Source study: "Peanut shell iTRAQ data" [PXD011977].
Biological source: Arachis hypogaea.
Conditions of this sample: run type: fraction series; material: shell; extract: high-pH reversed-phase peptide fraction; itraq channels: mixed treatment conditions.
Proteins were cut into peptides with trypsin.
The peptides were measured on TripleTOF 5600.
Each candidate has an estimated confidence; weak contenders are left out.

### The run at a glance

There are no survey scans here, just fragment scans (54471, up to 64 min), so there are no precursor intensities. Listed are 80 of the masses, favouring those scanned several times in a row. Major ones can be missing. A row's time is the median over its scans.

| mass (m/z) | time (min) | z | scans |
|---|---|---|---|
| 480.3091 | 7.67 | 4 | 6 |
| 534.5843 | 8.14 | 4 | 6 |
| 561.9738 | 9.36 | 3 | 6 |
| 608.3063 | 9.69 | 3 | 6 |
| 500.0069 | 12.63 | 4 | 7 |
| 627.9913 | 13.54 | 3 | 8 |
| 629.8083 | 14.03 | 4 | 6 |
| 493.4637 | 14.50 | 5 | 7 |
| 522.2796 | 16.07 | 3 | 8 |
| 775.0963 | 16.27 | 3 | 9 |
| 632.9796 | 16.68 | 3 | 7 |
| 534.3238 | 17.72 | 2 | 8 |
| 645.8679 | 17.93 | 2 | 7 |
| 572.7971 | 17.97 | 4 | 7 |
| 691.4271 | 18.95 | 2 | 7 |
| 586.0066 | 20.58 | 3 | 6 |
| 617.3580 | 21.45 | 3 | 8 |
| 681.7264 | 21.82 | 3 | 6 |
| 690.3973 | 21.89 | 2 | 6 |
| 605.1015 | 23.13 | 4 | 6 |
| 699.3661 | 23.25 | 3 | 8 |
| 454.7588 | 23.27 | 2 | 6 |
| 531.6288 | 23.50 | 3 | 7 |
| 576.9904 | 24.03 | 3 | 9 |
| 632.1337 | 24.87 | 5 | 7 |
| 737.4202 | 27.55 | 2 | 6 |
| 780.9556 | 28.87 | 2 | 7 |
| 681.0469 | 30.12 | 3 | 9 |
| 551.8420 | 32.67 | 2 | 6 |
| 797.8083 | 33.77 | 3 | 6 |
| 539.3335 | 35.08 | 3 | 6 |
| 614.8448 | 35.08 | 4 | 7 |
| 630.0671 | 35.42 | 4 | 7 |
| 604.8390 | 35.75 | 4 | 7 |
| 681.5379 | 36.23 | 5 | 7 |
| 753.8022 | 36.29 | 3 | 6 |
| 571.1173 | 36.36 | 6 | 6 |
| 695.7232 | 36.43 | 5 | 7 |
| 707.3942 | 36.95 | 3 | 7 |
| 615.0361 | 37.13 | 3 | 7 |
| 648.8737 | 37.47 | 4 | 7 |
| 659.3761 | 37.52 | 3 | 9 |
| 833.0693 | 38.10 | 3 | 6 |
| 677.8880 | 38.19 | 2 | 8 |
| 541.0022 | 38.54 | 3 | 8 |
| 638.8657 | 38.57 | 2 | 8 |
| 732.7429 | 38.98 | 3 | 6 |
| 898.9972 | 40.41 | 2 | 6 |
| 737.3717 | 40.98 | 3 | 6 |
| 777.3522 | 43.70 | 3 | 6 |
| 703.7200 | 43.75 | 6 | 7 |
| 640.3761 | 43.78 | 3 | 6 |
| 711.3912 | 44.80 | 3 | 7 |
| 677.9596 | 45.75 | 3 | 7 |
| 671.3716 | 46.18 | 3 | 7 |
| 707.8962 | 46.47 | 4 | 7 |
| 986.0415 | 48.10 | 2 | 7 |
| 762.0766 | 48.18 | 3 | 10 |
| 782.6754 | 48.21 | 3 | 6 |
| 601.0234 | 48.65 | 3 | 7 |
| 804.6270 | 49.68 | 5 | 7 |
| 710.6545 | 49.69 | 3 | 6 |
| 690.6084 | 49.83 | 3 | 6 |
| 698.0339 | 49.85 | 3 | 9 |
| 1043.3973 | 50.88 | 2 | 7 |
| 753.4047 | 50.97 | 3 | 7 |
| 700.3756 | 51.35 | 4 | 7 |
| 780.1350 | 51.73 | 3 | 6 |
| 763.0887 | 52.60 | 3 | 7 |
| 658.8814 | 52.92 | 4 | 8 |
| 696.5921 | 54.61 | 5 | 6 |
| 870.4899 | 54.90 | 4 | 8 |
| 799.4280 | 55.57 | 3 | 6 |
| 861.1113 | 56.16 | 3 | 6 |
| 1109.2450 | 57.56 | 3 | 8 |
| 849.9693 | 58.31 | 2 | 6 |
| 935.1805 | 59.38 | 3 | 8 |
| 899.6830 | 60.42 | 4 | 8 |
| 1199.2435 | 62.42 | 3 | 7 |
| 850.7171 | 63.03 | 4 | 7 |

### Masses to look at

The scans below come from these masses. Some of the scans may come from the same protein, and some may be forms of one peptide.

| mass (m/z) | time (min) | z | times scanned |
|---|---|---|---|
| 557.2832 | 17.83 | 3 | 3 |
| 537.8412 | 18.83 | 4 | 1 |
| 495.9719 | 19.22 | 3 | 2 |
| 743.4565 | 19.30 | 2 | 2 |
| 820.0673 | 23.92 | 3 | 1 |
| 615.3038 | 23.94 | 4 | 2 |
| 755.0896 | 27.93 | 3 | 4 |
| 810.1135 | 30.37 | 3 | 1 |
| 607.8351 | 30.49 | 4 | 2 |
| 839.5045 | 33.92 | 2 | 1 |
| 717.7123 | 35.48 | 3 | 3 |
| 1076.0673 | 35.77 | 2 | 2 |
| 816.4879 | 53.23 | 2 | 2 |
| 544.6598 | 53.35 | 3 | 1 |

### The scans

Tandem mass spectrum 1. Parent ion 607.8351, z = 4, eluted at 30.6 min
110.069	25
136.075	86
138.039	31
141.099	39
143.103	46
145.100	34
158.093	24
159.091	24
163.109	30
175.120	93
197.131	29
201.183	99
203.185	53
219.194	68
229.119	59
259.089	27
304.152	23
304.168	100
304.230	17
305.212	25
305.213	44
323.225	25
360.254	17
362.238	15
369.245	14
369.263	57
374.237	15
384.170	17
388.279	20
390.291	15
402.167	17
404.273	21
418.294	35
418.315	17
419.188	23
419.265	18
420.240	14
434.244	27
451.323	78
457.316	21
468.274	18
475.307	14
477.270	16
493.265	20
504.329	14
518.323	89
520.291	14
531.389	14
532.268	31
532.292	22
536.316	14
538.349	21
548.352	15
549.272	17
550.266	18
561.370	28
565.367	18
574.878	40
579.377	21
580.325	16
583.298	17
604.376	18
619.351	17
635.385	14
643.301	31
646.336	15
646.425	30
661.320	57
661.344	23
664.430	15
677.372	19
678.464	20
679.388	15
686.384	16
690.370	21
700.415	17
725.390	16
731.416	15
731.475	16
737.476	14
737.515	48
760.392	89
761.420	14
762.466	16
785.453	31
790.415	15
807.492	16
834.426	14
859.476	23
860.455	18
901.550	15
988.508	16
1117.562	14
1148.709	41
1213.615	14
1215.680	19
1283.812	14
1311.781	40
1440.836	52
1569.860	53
Ions assigned:
| m/z | ion |
|---|---|
| 175.120 | y1 |
| 419.188 | y3 |
| 532.268 | y4 |
| 661.320 | y5 |
| 760.392 | y6 |
| 988.508 | y8 |
| 737.515 | b1 |
| 369.263 | b1^2+ |
| 518.323 | b4^2+ |
| 1148.709 | b5 |
| 1311.781 | b6 |
| 1440.836 | b7 |
| 1569.860 | b8 |
| 785.453 | b8^2+ |
| 158.093 | y1-17 |
| 402.167 | y3-17 |
| 643.301 | y5-18 |
| 550.266 | y9-18^2+ |
| 136.075 | imm Y |
| 305.213 | tag ion |
Hits:
  [+304.2054]-K[+304.2054]PSNLYEEVVEIDER (prob. 99%)

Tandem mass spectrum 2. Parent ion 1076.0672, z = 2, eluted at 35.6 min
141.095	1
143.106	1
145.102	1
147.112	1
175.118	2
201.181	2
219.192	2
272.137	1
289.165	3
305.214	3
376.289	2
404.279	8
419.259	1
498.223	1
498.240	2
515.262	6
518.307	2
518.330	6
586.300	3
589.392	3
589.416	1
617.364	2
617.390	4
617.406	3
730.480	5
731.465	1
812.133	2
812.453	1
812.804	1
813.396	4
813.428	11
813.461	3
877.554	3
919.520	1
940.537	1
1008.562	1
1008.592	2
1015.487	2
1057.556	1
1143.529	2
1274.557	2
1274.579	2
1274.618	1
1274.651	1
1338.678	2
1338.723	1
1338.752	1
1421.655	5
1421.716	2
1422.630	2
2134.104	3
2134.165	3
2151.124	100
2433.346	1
Ions assigned:
| m/z | ion |
|---|---|
| 175.118 | y1 |
| 289.165 | y2 |
| 515.262 | y4 |
| 586.300 | y5 |
| 813.428 | y8 |
| 1015.487 | y10 |
| 1143.529 | y11 |
| 1274.579 | y12 |
| 1421.655 | y13 |
| 404.279 | b1 |
| 518.330 | b2 |
| 617.390 | b3 |
| 730.480 | b4 |
| 877.554 | b5 |
| 1008.592 | b6 |
| 1338.723 | b9 |
| 272.137 | y2-17 |
| 498.223 | y4-17 |
| 376.289 | a1 |
| 589.392 | a3 |
| 2151.124 | precursor |
| 305.214 | tag ion |
Hits:
  [+304.2054]-VNVLFMQSDGGLAPENR (prob. 99%)

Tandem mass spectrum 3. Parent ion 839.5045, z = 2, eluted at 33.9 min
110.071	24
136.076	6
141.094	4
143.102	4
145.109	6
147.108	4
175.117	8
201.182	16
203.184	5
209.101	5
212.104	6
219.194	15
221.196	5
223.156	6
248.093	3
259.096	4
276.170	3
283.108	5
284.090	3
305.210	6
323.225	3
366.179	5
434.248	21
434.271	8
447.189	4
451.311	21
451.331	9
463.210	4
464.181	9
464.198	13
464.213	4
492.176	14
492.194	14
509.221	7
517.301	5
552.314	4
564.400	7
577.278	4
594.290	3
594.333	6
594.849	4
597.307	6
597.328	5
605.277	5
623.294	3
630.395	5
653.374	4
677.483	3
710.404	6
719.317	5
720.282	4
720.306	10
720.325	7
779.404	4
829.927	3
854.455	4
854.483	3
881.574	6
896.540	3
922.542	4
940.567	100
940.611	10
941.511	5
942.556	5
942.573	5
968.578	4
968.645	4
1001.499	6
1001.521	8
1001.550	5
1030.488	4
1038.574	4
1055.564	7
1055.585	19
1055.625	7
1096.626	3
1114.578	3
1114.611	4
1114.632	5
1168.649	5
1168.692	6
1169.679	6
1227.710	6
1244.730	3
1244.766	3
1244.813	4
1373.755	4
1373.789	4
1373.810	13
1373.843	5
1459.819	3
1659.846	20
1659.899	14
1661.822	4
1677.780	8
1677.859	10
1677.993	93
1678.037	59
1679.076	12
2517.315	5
Ions assigned:
| m/z | ion |
|---|---|
| 451.311 | y1 |
| 564.400 | y2 |
| 677.483 | y3 |
| 881.574 | y5 |
| 1244.766 | y8 |
| 434.248 | b1 |
| 597.328 | b2 |
| 710.404 | b3 |
| 854.455 | b5 |
| 1001.521 | b6 |
| 1114.611 | b7 |
| 1227.710 | b8 |
| 1677.993 | precursor |
| 136.076 | imm Y |
| 305.210 | tag ion |
Hits:
  [+304.2054]-EYLSGFILK[+304.2054] (prob. 90%)

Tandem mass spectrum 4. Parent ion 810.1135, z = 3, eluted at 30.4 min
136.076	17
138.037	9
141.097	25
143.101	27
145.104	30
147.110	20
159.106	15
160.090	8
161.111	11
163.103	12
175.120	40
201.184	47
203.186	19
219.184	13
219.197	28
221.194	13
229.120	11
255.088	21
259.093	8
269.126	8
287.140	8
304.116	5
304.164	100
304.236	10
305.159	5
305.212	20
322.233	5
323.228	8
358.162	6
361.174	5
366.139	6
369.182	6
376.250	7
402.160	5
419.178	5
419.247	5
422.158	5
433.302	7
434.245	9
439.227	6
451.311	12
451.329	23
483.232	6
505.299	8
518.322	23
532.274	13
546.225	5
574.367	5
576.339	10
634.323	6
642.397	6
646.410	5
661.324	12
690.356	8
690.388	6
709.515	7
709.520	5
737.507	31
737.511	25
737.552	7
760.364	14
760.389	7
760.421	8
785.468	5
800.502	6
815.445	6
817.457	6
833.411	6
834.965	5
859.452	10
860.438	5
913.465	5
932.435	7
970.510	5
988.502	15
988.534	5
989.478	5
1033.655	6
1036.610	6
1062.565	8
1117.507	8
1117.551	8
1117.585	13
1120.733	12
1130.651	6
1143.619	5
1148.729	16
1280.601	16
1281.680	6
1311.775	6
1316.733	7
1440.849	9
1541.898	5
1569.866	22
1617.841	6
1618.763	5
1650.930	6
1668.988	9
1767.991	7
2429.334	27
The same neutral mass as scan 1, in a different charge state and at about the same time. Recurring here: that scan's b6, b7, b8, y1, y4, y5, y6 and y8.
Ions assigned:
| m/z | ion |
|---|---|
| 175.120 | y1 |
| 304.164 | y2 |
| 532.274 | y4 |
| 661.324 | y5 |
| 760.389 | y6 |
| 859.452 | y7 |
| 988.502 | y8 |
| 1117.551 | y9 |
| 1280.601 | y10 |
| 737.511 | b1 |
| 518.322 | b4^2+ |
| 1148.729 | b5 |
| 1311.775 | b6 |
| 1440.849 | b7 |
| 1569.866 | b8 |
| 834.965 | b9^2+ |
| 1767.991 | b10 |
| 287.140 | y2-17 |
| 402.160 | y3-17 |
| 1650.930 | b9-18 |
| 709.520 | a1 |
| 1120.733 | a5 |
| 358.162 | internal-EEV |
| 422.158 | internal-YEE |
| 136.076 | imm Y |
| 305.212 | tag ion |
Hits:
  [+304.2054]-K[+304.2054]PSNLYEEVVEIDER (prob. 99%)

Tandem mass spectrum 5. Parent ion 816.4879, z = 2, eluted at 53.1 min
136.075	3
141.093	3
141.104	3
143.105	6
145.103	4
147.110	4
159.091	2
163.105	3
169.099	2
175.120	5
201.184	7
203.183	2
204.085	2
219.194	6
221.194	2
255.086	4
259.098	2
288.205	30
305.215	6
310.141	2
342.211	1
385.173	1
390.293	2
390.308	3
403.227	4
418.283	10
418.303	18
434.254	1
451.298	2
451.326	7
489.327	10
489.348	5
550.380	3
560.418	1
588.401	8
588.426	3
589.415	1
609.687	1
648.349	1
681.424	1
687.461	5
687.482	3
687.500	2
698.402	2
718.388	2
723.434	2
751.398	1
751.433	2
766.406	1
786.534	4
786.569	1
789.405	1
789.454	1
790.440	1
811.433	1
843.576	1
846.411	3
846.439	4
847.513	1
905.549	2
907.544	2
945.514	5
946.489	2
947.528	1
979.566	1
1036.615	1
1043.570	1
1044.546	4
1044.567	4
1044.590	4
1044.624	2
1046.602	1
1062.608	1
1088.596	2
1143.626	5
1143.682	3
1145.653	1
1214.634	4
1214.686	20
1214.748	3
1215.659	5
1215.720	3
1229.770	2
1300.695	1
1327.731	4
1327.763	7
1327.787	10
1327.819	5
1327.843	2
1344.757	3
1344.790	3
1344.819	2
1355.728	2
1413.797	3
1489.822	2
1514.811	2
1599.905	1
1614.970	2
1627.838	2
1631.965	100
Ions assigned:
| m/z | ion |
|---|---|
| 175.120 | y1 |
| 288.205 | y2 |
| 403.227 | y3 |
| 789.405 | y7 |
| 846.439 | y8 |
| 945.514 | y9 |
| 1044.567 | y10 |
| 1143.626 | y11 |
| 1214.686 | y12 |
| 418.303 | b1 |
| 489.327 | b2 |
| 588.401 | b3 |
| 687.461 | b4 |
| 786.534 | b5 |
| 843.576 | b6 |
| 1344.757 | b11 |
| 390.308 | a1 |
| 560.418 | a3 |
| 1631.965 | precursor |
Hits:
  [+304.2054]-IAVVVGAVTDDIR (prob. 99%)

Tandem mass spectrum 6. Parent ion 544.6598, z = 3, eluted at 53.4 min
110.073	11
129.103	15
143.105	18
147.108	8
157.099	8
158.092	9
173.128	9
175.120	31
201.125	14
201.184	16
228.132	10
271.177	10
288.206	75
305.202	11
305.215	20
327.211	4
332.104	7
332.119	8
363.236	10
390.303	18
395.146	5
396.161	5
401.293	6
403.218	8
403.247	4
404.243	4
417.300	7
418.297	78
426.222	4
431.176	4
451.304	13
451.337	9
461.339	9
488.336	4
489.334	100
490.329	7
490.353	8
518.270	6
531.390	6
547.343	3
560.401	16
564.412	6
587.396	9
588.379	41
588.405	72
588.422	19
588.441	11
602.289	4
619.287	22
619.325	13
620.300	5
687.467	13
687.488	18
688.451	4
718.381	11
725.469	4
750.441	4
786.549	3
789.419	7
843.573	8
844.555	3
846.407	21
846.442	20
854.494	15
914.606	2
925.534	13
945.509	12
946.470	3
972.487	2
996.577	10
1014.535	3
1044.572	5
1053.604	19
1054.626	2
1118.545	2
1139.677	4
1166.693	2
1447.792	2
Same neutral mass as scan 5, in a different charge state and at about the same time. Shared peaks include scan 5's b5, b6, y1, y2, y7, y8, y9 and y10.
Ions assigned:
| m/z | ion |
|---|---|
| 175.120 | y1 |
| 288.206 | y2 |
| 518.270 | y4 |
| 718.381 | y6 |
| 789.419 | y7 |
| 846.442 | y8 |
| 945.509 | y9 |
| 1044.572 | y10 |
| 418.297 | b1 |
| 489.334 | b2 |
| 588.405 | b3 |
| 687.467 | b4 |
| 786.549 | b5 |
| 843.573 | b6 |
| 914.606 | b7 |
| 158.092 | y1-17 |
| 271.177 | y2-17 |
| 602.289 | y5-17 |
| 390.303 | a1 |
| 461.339 | a2 |
| 129.103 | internal-VG-28 |
| 157.099 | internal-VG |
| 201.125 | internal-VT |
| 305.215 | tag ion |
Hits:
  [+304.2054]-IAVVVGAVTDDIR (prob. 99%)

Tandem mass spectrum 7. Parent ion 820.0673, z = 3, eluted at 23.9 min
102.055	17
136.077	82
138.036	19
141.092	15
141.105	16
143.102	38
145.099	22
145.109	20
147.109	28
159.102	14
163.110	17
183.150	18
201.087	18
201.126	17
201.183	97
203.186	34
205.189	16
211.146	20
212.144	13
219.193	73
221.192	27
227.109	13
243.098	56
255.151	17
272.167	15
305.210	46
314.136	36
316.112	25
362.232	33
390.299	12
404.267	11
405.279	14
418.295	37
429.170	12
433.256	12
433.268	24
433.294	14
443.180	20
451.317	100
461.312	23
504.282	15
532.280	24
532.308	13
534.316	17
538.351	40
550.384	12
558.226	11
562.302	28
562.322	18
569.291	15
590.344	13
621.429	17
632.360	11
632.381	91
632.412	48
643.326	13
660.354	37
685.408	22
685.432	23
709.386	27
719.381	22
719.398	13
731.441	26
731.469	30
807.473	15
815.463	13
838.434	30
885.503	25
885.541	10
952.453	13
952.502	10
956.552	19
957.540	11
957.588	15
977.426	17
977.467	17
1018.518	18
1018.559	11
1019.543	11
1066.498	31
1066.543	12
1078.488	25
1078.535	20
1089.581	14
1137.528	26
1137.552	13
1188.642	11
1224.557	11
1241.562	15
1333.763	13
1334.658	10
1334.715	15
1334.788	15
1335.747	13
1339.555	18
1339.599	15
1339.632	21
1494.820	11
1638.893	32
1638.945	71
Ions assigned:
| m/z | ion |
|---|---|
| 451.317 | y1 |
| 538.351 | y2 |
| 685.408 | y3 |
| 885.503 | y5 |
| 956.552 | y6 |
| 433.268 | b1 |
| 562.322 | b2 |
| 709.386 | b3 |
| 838.434 | b4 |
| 952.453 | b6 |
| 1066.498 | b7 |
| 1137.552 | b8 |
| 1224.557 | b9 |
| 1339.599 | b10 |
| 405.279 | a1 |
| 534.316 | a2 |
| 102.055 | imm E |
| 136.077 | imm Y |
Hits:
  [+304.2054]-QEFEGGNASDYAAEFSK[+304.2054] (prob. 99%)

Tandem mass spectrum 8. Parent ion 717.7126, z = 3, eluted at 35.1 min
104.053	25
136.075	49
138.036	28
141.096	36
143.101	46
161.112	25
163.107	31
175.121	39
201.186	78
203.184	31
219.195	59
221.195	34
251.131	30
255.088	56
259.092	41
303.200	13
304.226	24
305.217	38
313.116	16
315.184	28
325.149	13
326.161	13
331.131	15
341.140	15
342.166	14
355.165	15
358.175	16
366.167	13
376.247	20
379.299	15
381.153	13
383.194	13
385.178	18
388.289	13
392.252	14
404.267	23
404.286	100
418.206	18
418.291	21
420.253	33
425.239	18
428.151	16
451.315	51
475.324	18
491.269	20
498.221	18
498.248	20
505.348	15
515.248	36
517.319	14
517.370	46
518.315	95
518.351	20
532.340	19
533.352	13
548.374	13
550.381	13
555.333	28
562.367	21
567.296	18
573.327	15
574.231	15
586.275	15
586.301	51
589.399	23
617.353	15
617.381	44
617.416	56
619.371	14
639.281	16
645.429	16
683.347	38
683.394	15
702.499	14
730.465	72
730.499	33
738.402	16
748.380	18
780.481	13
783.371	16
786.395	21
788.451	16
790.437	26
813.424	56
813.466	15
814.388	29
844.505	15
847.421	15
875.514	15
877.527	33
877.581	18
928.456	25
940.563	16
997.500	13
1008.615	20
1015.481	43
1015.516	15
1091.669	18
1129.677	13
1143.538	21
The same neutral mass as scan 2, at another charge. Shared peaks include that scan's b1, b3, b4, y1, y5, y8, y10 and y11.
Ions assigned:
| m/z | ion |
|---|---|
| 175.121 | y1 |
| 418.206 | y3 |
| 515.248 | y4 |
| 586.301 | y5 |
| 813.424 | y8 |
| 928.456 | y9 |
| 1015.481 | y10 |
| 1143.538 | y11 |
| 404.286 | b1 |
| 518.315 | b2 |
| 617.381 | b3 |
| 730.465 | b4 |
| 738.402 | y7-18 |
| 589.399 | a3 |
| 491.269 | internal-VLFM |
| 104.053 | imm M |
Hits:
  [+304.2054]-VNVLFMQSDGGLAPENR (prob. 99%)

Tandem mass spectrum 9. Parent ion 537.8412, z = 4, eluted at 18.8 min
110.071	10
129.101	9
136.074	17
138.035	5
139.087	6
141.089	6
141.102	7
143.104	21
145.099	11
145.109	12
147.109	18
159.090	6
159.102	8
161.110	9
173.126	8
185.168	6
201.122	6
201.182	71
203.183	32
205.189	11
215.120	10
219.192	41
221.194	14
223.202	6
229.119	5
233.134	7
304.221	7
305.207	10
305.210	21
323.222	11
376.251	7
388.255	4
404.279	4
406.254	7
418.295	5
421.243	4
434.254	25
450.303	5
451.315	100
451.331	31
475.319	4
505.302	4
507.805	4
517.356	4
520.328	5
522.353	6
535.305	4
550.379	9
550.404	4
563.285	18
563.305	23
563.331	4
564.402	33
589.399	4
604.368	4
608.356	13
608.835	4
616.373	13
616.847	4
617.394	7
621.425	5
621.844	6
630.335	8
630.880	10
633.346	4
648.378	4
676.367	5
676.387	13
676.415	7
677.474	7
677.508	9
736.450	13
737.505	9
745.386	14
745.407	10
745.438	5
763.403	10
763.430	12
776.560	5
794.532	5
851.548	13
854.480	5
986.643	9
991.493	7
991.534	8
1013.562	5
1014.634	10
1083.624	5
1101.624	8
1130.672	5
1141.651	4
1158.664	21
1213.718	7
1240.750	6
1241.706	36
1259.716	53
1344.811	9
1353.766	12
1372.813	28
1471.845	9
Ions assigned:
| m/z | ion |
|---|---|
| 451.315 | y1 |
| 564.402 | y2 |
| 677.474 | y3 |
| 776.560 | y4 |
| 737.505 | b1 |
| 794.532 | b2 |
| 851.548 | b3 |
| 1014.634 | b4 |
| 507.805 | b4^2+ |
| 1101.624 | b5 |
| 1158.664 | b6 |
| 1259.716 | b7 |
| 1372.813 | b8 |
| 1471.845 | b9 |
| 736.450 | b9^2+ |
| 1083.624 | b5-18 |
| 1141.651 | b6-17 |
| 1241.706 | b7-18 |
| 621.844 | b7-17^2+ |
| 1130.672 | a6 |
| 1344.811 | a8 |
| 136.074 | imm Y |
| 305.210 | tag ion |
Hits:
  [+304.2054]-K[+304.2054]GGYSGTIVLLK[+304.2054] (prob. 99%)

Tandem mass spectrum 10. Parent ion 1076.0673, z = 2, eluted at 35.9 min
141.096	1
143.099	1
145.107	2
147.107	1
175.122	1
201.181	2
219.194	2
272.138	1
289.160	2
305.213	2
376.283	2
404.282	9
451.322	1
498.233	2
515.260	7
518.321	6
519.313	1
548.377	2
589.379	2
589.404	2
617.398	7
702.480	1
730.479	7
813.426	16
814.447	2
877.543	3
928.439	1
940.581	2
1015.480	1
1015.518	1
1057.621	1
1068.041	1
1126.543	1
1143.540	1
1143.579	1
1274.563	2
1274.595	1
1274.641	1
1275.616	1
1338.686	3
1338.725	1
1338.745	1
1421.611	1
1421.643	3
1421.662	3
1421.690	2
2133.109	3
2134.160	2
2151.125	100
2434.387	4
Same precursor as scan 2 and at about the same time. Recurring here: that scan's y1, y2, y4, y8, y10, y11, y12 and y13.
Ions assigned:
| m/z | ion |
|---|---|
| 175.122 | y1 |
| 289.160 | y2 |
| 515.260 | y4 |
| 813.426 | y8 |
| 928.439 | y9 |
| 1015.480 | y10 |
| 1143.540 | y11 |
| 1274.595 | y12 |
| 1421.643 | y13 |
| 404.282 | b1 |
| 518.321 | b2 |
| 617.398 | b3 |
| 730.479 | b4 |
| 877.543 | b5 |
| 1338.686 | b9 |
| 272.138 | y2-17 |
| 498.233 | y4-17 |
| 376.283 | a1 |
| 589.404 | a3 |
| 702.480 | a4 |
| 2151.125 | precursor |
| 305.213 | tag ion |
Hits:
  [+304.2054]-VNVLFMQSDGGLAPENR (prob. 99%)

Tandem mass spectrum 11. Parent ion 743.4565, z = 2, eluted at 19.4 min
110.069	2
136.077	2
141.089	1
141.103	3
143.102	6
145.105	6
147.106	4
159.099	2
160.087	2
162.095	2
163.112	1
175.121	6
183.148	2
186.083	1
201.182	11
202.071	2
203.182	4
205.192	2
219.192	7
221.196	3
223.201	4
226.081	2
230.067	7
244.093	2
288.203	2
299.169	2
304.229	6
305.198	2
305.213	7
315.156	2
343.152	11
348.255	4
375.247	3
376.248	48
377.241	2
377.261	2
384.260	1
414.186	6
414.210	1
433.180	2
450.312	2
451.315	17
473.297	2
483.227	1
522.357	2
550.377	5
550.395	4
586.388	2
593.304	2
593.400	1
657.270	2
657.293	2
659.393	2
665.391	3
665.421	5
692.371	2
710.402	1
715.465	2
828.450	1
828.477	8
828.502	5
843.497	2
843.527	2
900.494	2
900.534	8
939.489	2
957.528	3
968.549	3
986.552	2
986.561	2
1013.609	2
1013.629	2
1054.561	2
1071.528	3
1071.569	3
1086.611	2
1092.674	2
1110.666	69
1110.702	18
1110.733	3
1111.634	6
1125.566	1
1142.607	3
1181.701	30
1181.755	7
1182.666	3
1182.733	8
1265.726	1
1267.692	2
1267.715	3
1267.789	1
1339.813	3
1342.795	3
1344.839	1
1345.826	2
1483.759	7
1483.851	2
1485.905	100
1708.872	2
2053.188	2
Ions assigned:
| m/z | ion |
|---|---|
| 175.121 | y1 |
| 288.203 | y2 |
| 843.497 | y7 |
| 900.534 | y8 |
| 1013.609 | y9 |
| 1110.666 | y10 |
| 376.248 | b1 |
| 473.297 | b2 |
| 586.388 | b3 |
| 986.561 | b7 |
| 384.260 | y3-17 |
| 1092.674 | y10-18 |
| 968.549 | b7-18 |
| 1181.701 | b9-17 |
| 348.255 | a1 |
| 1485.905 | precursor |
| 305.213 | tag ion |
Hits:
  [+304.2054]-APLGQNTVLLR (prob. 95%)

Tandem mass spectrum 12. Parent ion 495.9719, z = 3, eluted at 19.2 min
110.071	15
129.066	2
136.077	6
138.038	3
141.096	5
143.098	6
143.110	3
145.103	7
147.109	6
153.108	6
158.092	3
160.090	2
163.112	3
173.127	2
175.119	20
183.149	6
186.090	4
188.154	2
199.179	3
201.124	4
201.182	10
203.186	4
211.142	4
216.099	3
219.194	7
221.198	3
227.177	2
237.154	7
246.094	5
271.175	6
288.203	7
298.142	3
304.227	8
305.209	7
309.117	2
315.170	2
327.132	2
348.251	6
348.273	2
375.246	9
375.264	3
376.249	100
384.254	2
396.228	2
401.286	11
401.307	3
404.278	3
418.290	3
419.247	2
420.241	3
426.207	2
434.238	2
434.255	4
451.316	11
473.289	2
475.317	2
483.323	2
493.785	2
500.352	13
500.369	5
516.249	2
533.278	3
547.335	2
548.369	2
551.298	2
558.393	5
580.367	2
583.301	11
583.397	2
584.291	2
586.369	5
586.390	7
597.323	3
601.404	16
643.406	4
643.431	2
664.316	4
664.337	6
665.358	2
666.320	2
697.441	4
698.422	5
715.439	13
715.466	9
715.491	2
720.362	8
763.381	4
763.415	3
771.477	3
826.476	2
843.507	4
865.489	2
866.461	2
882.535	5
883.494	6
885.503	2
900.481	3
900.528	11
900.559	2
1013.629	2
The same neutral mass as scan 11, at another charge and at about the same time. The peaks in common include that scan's b1, b3, y1, y2, y7, y8 and y9.
Ions assigned:
| m/z | ion |
|---|---|
| 175.119 | y1 |
| 288.203 | y2 |
| 401.286 | y3 |
| 500.352 | y4 |
| 601.404 | y5 |
| 715.439 | y6 |
| 843.507 | y7 |
| 900.528 | y8 |
| 1013.629 | y9 |
| 376.249 | b1 |
| 586.390 | b3 |
| 643.406 | b4 |
| 771.477 | b5 |
| 885.503 | b6 |
| 158.092 | y1-17 |
| 271.175 | y2-17 |
| 384.254 | y3-17 |
| 483.323 | y4-17 |
| 583.397 | y5-18 |
| 697.441 | y6-18 |
| 698.422 | y6-17 |
| 826.476 | y7-17 |
| 883.494 | y8-17 |
| 348.251 | a1 |
| 558.393 | a3 |
| 173.127 | internal-TV-28 |
| 183.149 | internal-PL-28 |
| 199.179 | internal-LL-28 |
| 201.124 | internal-TV |
| 211.142 | internal-PL |
| 216.099 | internal-NT |
| 227.177 | internal-LL |
Hits:
  [+304.2054]-APLGQNTVLLR (prob. 95%)

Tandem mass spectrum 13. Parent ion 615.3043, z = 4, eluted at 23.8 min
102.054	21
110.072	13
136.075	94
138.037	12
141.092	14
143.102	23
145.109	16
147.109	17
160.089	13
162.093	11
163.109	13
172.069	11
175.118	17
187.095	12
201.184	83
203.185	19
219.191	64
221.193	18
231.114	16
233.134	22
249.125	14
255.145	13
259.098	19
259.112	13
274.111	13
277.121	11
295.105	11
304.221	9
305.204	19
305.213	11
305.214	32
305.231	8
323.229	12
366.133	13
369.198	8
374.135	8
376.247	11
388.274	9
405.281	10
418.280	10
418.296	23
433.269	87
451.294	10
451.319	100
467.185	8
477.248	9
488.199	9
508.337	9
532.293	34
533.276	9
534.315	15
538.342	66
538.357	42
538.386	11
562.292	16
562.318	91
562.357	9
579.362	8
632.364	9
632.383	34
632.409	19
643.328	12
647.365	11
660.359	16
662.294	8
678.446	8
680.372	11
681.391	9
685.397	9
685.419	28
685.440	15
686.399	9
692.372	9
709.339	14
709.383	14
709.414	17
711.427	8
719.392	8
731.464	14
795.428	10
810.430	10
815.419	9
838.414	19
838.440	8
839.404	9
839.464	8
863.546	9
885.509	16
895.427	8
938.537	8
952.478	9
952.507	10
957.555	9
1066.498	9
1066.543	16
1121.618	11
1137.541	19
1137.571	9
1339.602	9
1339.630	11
Same neutral mass as scan 7, at another charge and at about the same time. Recurring here: that scan's b4, b7, b8, b10, y1, y2, y3 and y5.
Ions assigned:
| m/z | ion |
|---|---|
| 451.319 | y1 |
| 538.357 | y2 |
| 685.419 | y3 |
| 885.509 | y5 |
| 433.269 | b1 |
| 562.318 | b2 |
| 709.383 | b3 |
| 838.414 | b4 |
| 952.478 | b6 |
| 1066.498 | b7 |
| 1137.541 | b8 |
| 1339.602 | b10 |
| 938.537 | y6-18 |
| 405.281 | a1 |
| 534.315 | a2 |
| 681.391 | a3 |
| 810.430 | a4 |
| 102.054 | imm E |
| 136.075 | imm Y |
| 305.213 | tag ion |
Hits:
  [+304.2054]-QEFEGGNASDYAAEFSK[+304.2054] (prob. 99%)

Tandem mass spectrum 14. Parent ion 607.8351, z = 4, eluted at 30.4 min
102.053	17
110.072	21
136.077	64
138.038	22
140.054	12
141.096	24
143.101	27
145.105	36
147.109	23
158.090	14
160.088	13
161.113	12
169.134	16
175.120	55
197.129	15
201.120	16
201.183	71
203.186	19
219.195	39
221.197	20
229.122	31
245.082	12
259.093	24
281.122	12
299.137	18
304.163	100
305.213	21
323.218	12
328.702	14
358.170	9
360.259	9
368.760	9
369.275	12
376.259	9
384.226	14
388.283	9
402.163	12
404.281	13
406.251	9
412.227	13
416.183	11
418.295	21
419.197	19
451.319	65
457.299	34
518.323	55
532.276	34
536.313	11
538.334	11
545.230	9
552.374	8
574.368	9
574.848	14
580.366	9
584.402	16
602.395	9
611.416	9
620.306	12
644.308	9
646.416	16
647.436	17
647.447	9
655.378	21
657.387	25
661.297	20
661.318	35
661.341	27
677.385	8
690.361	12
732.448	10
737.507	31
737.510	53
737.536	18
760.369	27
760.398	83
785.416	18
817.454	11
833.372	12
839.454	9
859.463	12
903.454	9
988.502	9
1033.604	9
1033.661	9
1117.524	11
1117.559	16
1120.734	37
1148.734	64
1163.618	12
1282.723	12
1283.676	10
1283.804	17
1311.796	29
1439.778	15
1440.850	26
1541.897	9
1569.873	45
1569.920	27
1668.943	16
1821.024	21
The same precursor as scan 1 and at about the same time. Shared peaks include that scan's b5, b6, b7, b8, y1, y4, y5 and y8.
Ions assigned:
| m/z | ion |
|---|---|
| 175.120 | y1 |
| 304.163 | y2 |
| 532.276 | y4 |
| 661.318 | y5 |
| 760.369 | y6 |
| 859.463 | y7 |
| 988.502 | y8 |
| 1117.524 | y9 |
| 737.510 | b1 |
| 518.323 | b4^2+ |
| 1148.734 | b5 |
| 1311.796 | b6 |
| 1440.850 | b7 |
| 1569.873 | b8 |
| 1668.943 | b9 |
| 158.090 | y1-17 |
| 402.163 | y3-17 |
| 1120.734 | a5 |
| 1283.804 | a6 |
| 299.137 | internal-PSN |
| 136.077 | imm Y |
| 305.213 | tag ion |
Hits:
  [+304.2054]-K[+304.2054]PSNLYEEVVEIDER (prob. 99%)

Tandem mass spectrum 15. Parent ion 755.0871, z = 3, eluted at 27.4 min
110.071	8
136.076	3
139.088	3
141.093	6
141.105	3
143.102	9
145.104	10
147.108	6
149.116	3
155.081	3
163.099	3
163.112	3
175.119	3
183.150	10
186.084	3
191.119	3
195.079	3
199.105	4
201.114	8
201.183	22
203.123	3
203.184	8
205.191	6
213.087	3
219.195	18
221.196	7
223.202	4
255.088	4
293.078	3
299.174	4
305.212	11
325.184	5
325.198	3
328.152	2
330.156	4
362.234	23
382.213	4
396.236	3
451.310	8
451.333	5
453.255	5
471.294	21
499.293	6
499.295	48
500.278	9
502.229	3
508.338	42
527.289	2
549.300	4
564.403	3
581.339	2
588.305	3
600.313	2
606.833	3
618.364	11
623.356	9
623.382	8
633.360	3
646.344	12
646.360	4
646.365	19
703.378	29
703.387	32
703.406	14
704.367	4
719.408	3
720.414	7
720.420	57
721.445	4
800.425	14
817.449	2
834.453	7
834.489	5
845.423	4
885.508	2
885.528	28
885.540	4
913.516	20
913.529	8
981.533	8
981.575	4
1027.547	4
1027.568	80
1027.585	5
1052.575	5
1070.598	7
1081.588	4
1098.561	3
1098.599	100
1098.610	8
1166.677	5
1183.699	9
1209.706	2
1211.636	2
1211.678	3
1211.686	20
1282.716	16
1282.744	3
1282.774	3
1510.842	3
Ions assigned:
| m/z | ion |
|---|---|
| 451.310 | y1 |
| 508.338 | y2 |
| 623.356 | y3 |
| 720.420 | y4 |
| 834.453 | y5 |
| 981.533 | y6 |
| 1052.575 | y7 |
| 362.234 | b1 |
| 499.293 | b2 |
| 646.360 | b3 |
| 703.387 | b4 |
| 800.425 | b5 |
| 913.516 | b6 |
| 1027.568 | b7 |
| 1098.599 | b8 |
| 1211.686 | b9 |
| 1282.716 | b10 |
| 817.449 | y5-17 |
| 1081.588 | b8-17 |
| 633.360 | b10-17^2+ |
| 471.294 | a2 |
| 618.364 | a3 |
| 885.528 | a6 |
| 1070.598 | a8 |
| 155.081 | internal-GP |
| 213.087 | internal-PD |
| 110.071 | imm H |
| 305.212 | tag ion |
Hits:
  [+304.2054]-GHFGPINALAFNPDGK[+304.2054] (prob. 99%)

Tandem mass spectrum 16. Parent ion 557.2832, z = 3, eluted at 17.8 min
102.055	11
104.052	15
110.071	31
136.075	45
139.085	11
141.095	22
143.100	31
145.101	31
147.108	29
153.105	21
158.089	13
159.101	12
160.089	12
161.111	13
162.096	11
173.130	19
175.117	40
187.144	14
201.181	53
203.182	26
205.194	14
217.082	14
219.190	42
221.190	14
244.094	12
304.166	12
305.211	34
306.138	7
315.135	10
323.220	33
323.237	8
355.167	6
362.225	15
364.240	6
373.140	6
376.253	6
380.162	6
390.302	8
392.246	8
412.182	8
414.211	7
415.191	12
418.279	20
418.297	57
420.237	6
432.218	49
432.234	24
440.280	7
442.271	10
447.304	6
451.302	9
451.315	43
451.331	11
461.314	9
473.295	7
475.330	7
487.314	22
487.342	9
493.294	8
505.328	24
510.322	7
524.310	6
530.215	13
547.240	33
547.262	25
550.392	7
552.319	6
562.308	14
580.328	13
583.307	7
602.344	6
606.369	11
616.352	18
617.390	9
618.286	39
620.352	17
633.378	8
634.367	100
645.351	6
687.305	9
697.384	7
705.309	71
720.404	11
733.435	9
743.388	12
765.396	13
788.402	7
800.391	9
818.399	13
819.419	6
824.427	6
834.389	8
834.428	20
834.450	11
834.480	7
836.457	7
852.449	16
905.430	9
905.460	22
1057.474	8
Ions assigned: none made
Hits: unknown

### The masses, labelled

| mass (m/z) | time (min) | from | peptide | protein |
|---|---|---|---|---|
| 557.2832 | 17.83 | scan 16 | unknown | - |
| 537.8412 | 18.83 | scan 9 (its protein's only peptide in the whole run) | [+304.2054]-K[+304.2054]GGYSGTIVLLK[+304.2054] | Acyl-coenzyme A thioesterase 13 (A0A444YAQ7) (rests on one peptide) |
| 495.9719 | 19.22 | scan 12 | [+304.2054]-APLGQNTVLLR | 60S ribosomal protein (A0A445BKM8) |
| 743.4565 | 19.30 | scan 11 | [+304.2054]-APLGQNTVLLR | 60S ribosomal protein (A0A445BKM8) |
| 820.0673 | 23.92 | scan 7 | [+304.2054]-QEFEGGNASDYAAEFSK[+304.2054] | 5-oxoprolinase (A0A444WYV4) |
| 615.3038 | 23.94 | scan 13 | [+304.2054]-QEFEGGNASDYAAEFSK[+304.2054] | 5-oxoprolinase (A0A444WYV4) |
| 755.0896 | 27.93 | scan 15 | [+304.2054]-GHFGPINALAFNPDGK[+304.2054] | Eukaryotic translation initiation factor 3 subunit I (A0A444ZSN4) |
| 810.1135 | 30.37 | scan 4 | [+304.2054]-K[+304.2054]PSNLYEEVVEIDER | 5-oxoprolinase (A0A444WYV4) |
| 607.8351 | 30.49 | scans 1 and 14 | [+304.2054]-K[+304.2054]PSNLYEEVVEIDER | 5-oxoprolinase (A0A444WYV4) |
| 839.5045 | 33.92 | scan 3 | [+304.2054]-EYLSGFILK[+304.2054] | a variant or close relative of 5-oxoprolinase (A0A444WYV4) |
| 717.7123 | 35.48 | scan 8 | [+304.2054]-VNVLFMQSDGGLAPENR | 5-oxoprolinase (A0A444WYV4) |
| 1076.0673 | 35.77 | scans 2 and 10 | [+304.2054]-VNVLFMQSDGGLAPENR | 5-oxoprolinase (A0A444WYV4) |
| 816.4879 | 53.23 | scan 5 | [+304.2054]-IAVVVGAVTDDIR | a variant or close relative of 60S ribosomal protein (A0A445BKM8) |
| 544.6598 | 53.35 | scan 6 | [+304.2054]-IAVVVGAVTDDIR | a variant or close relative of 60S ribosomal protein (A0A445BKM8) |

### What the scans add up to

- Scans 1, 2, 3, 4, 7, 8, 10, 13 and 14: 4 peptides of 5-oxoprolinase (Ahy_B10g101217, A0A444WYV4) or of its close relatives.
- Scans 5, 6, 11 and 12: 2 peptides of 60S ribosomal protein (Ahy_A09g044747, A0A445BKM8) or of its close relatives.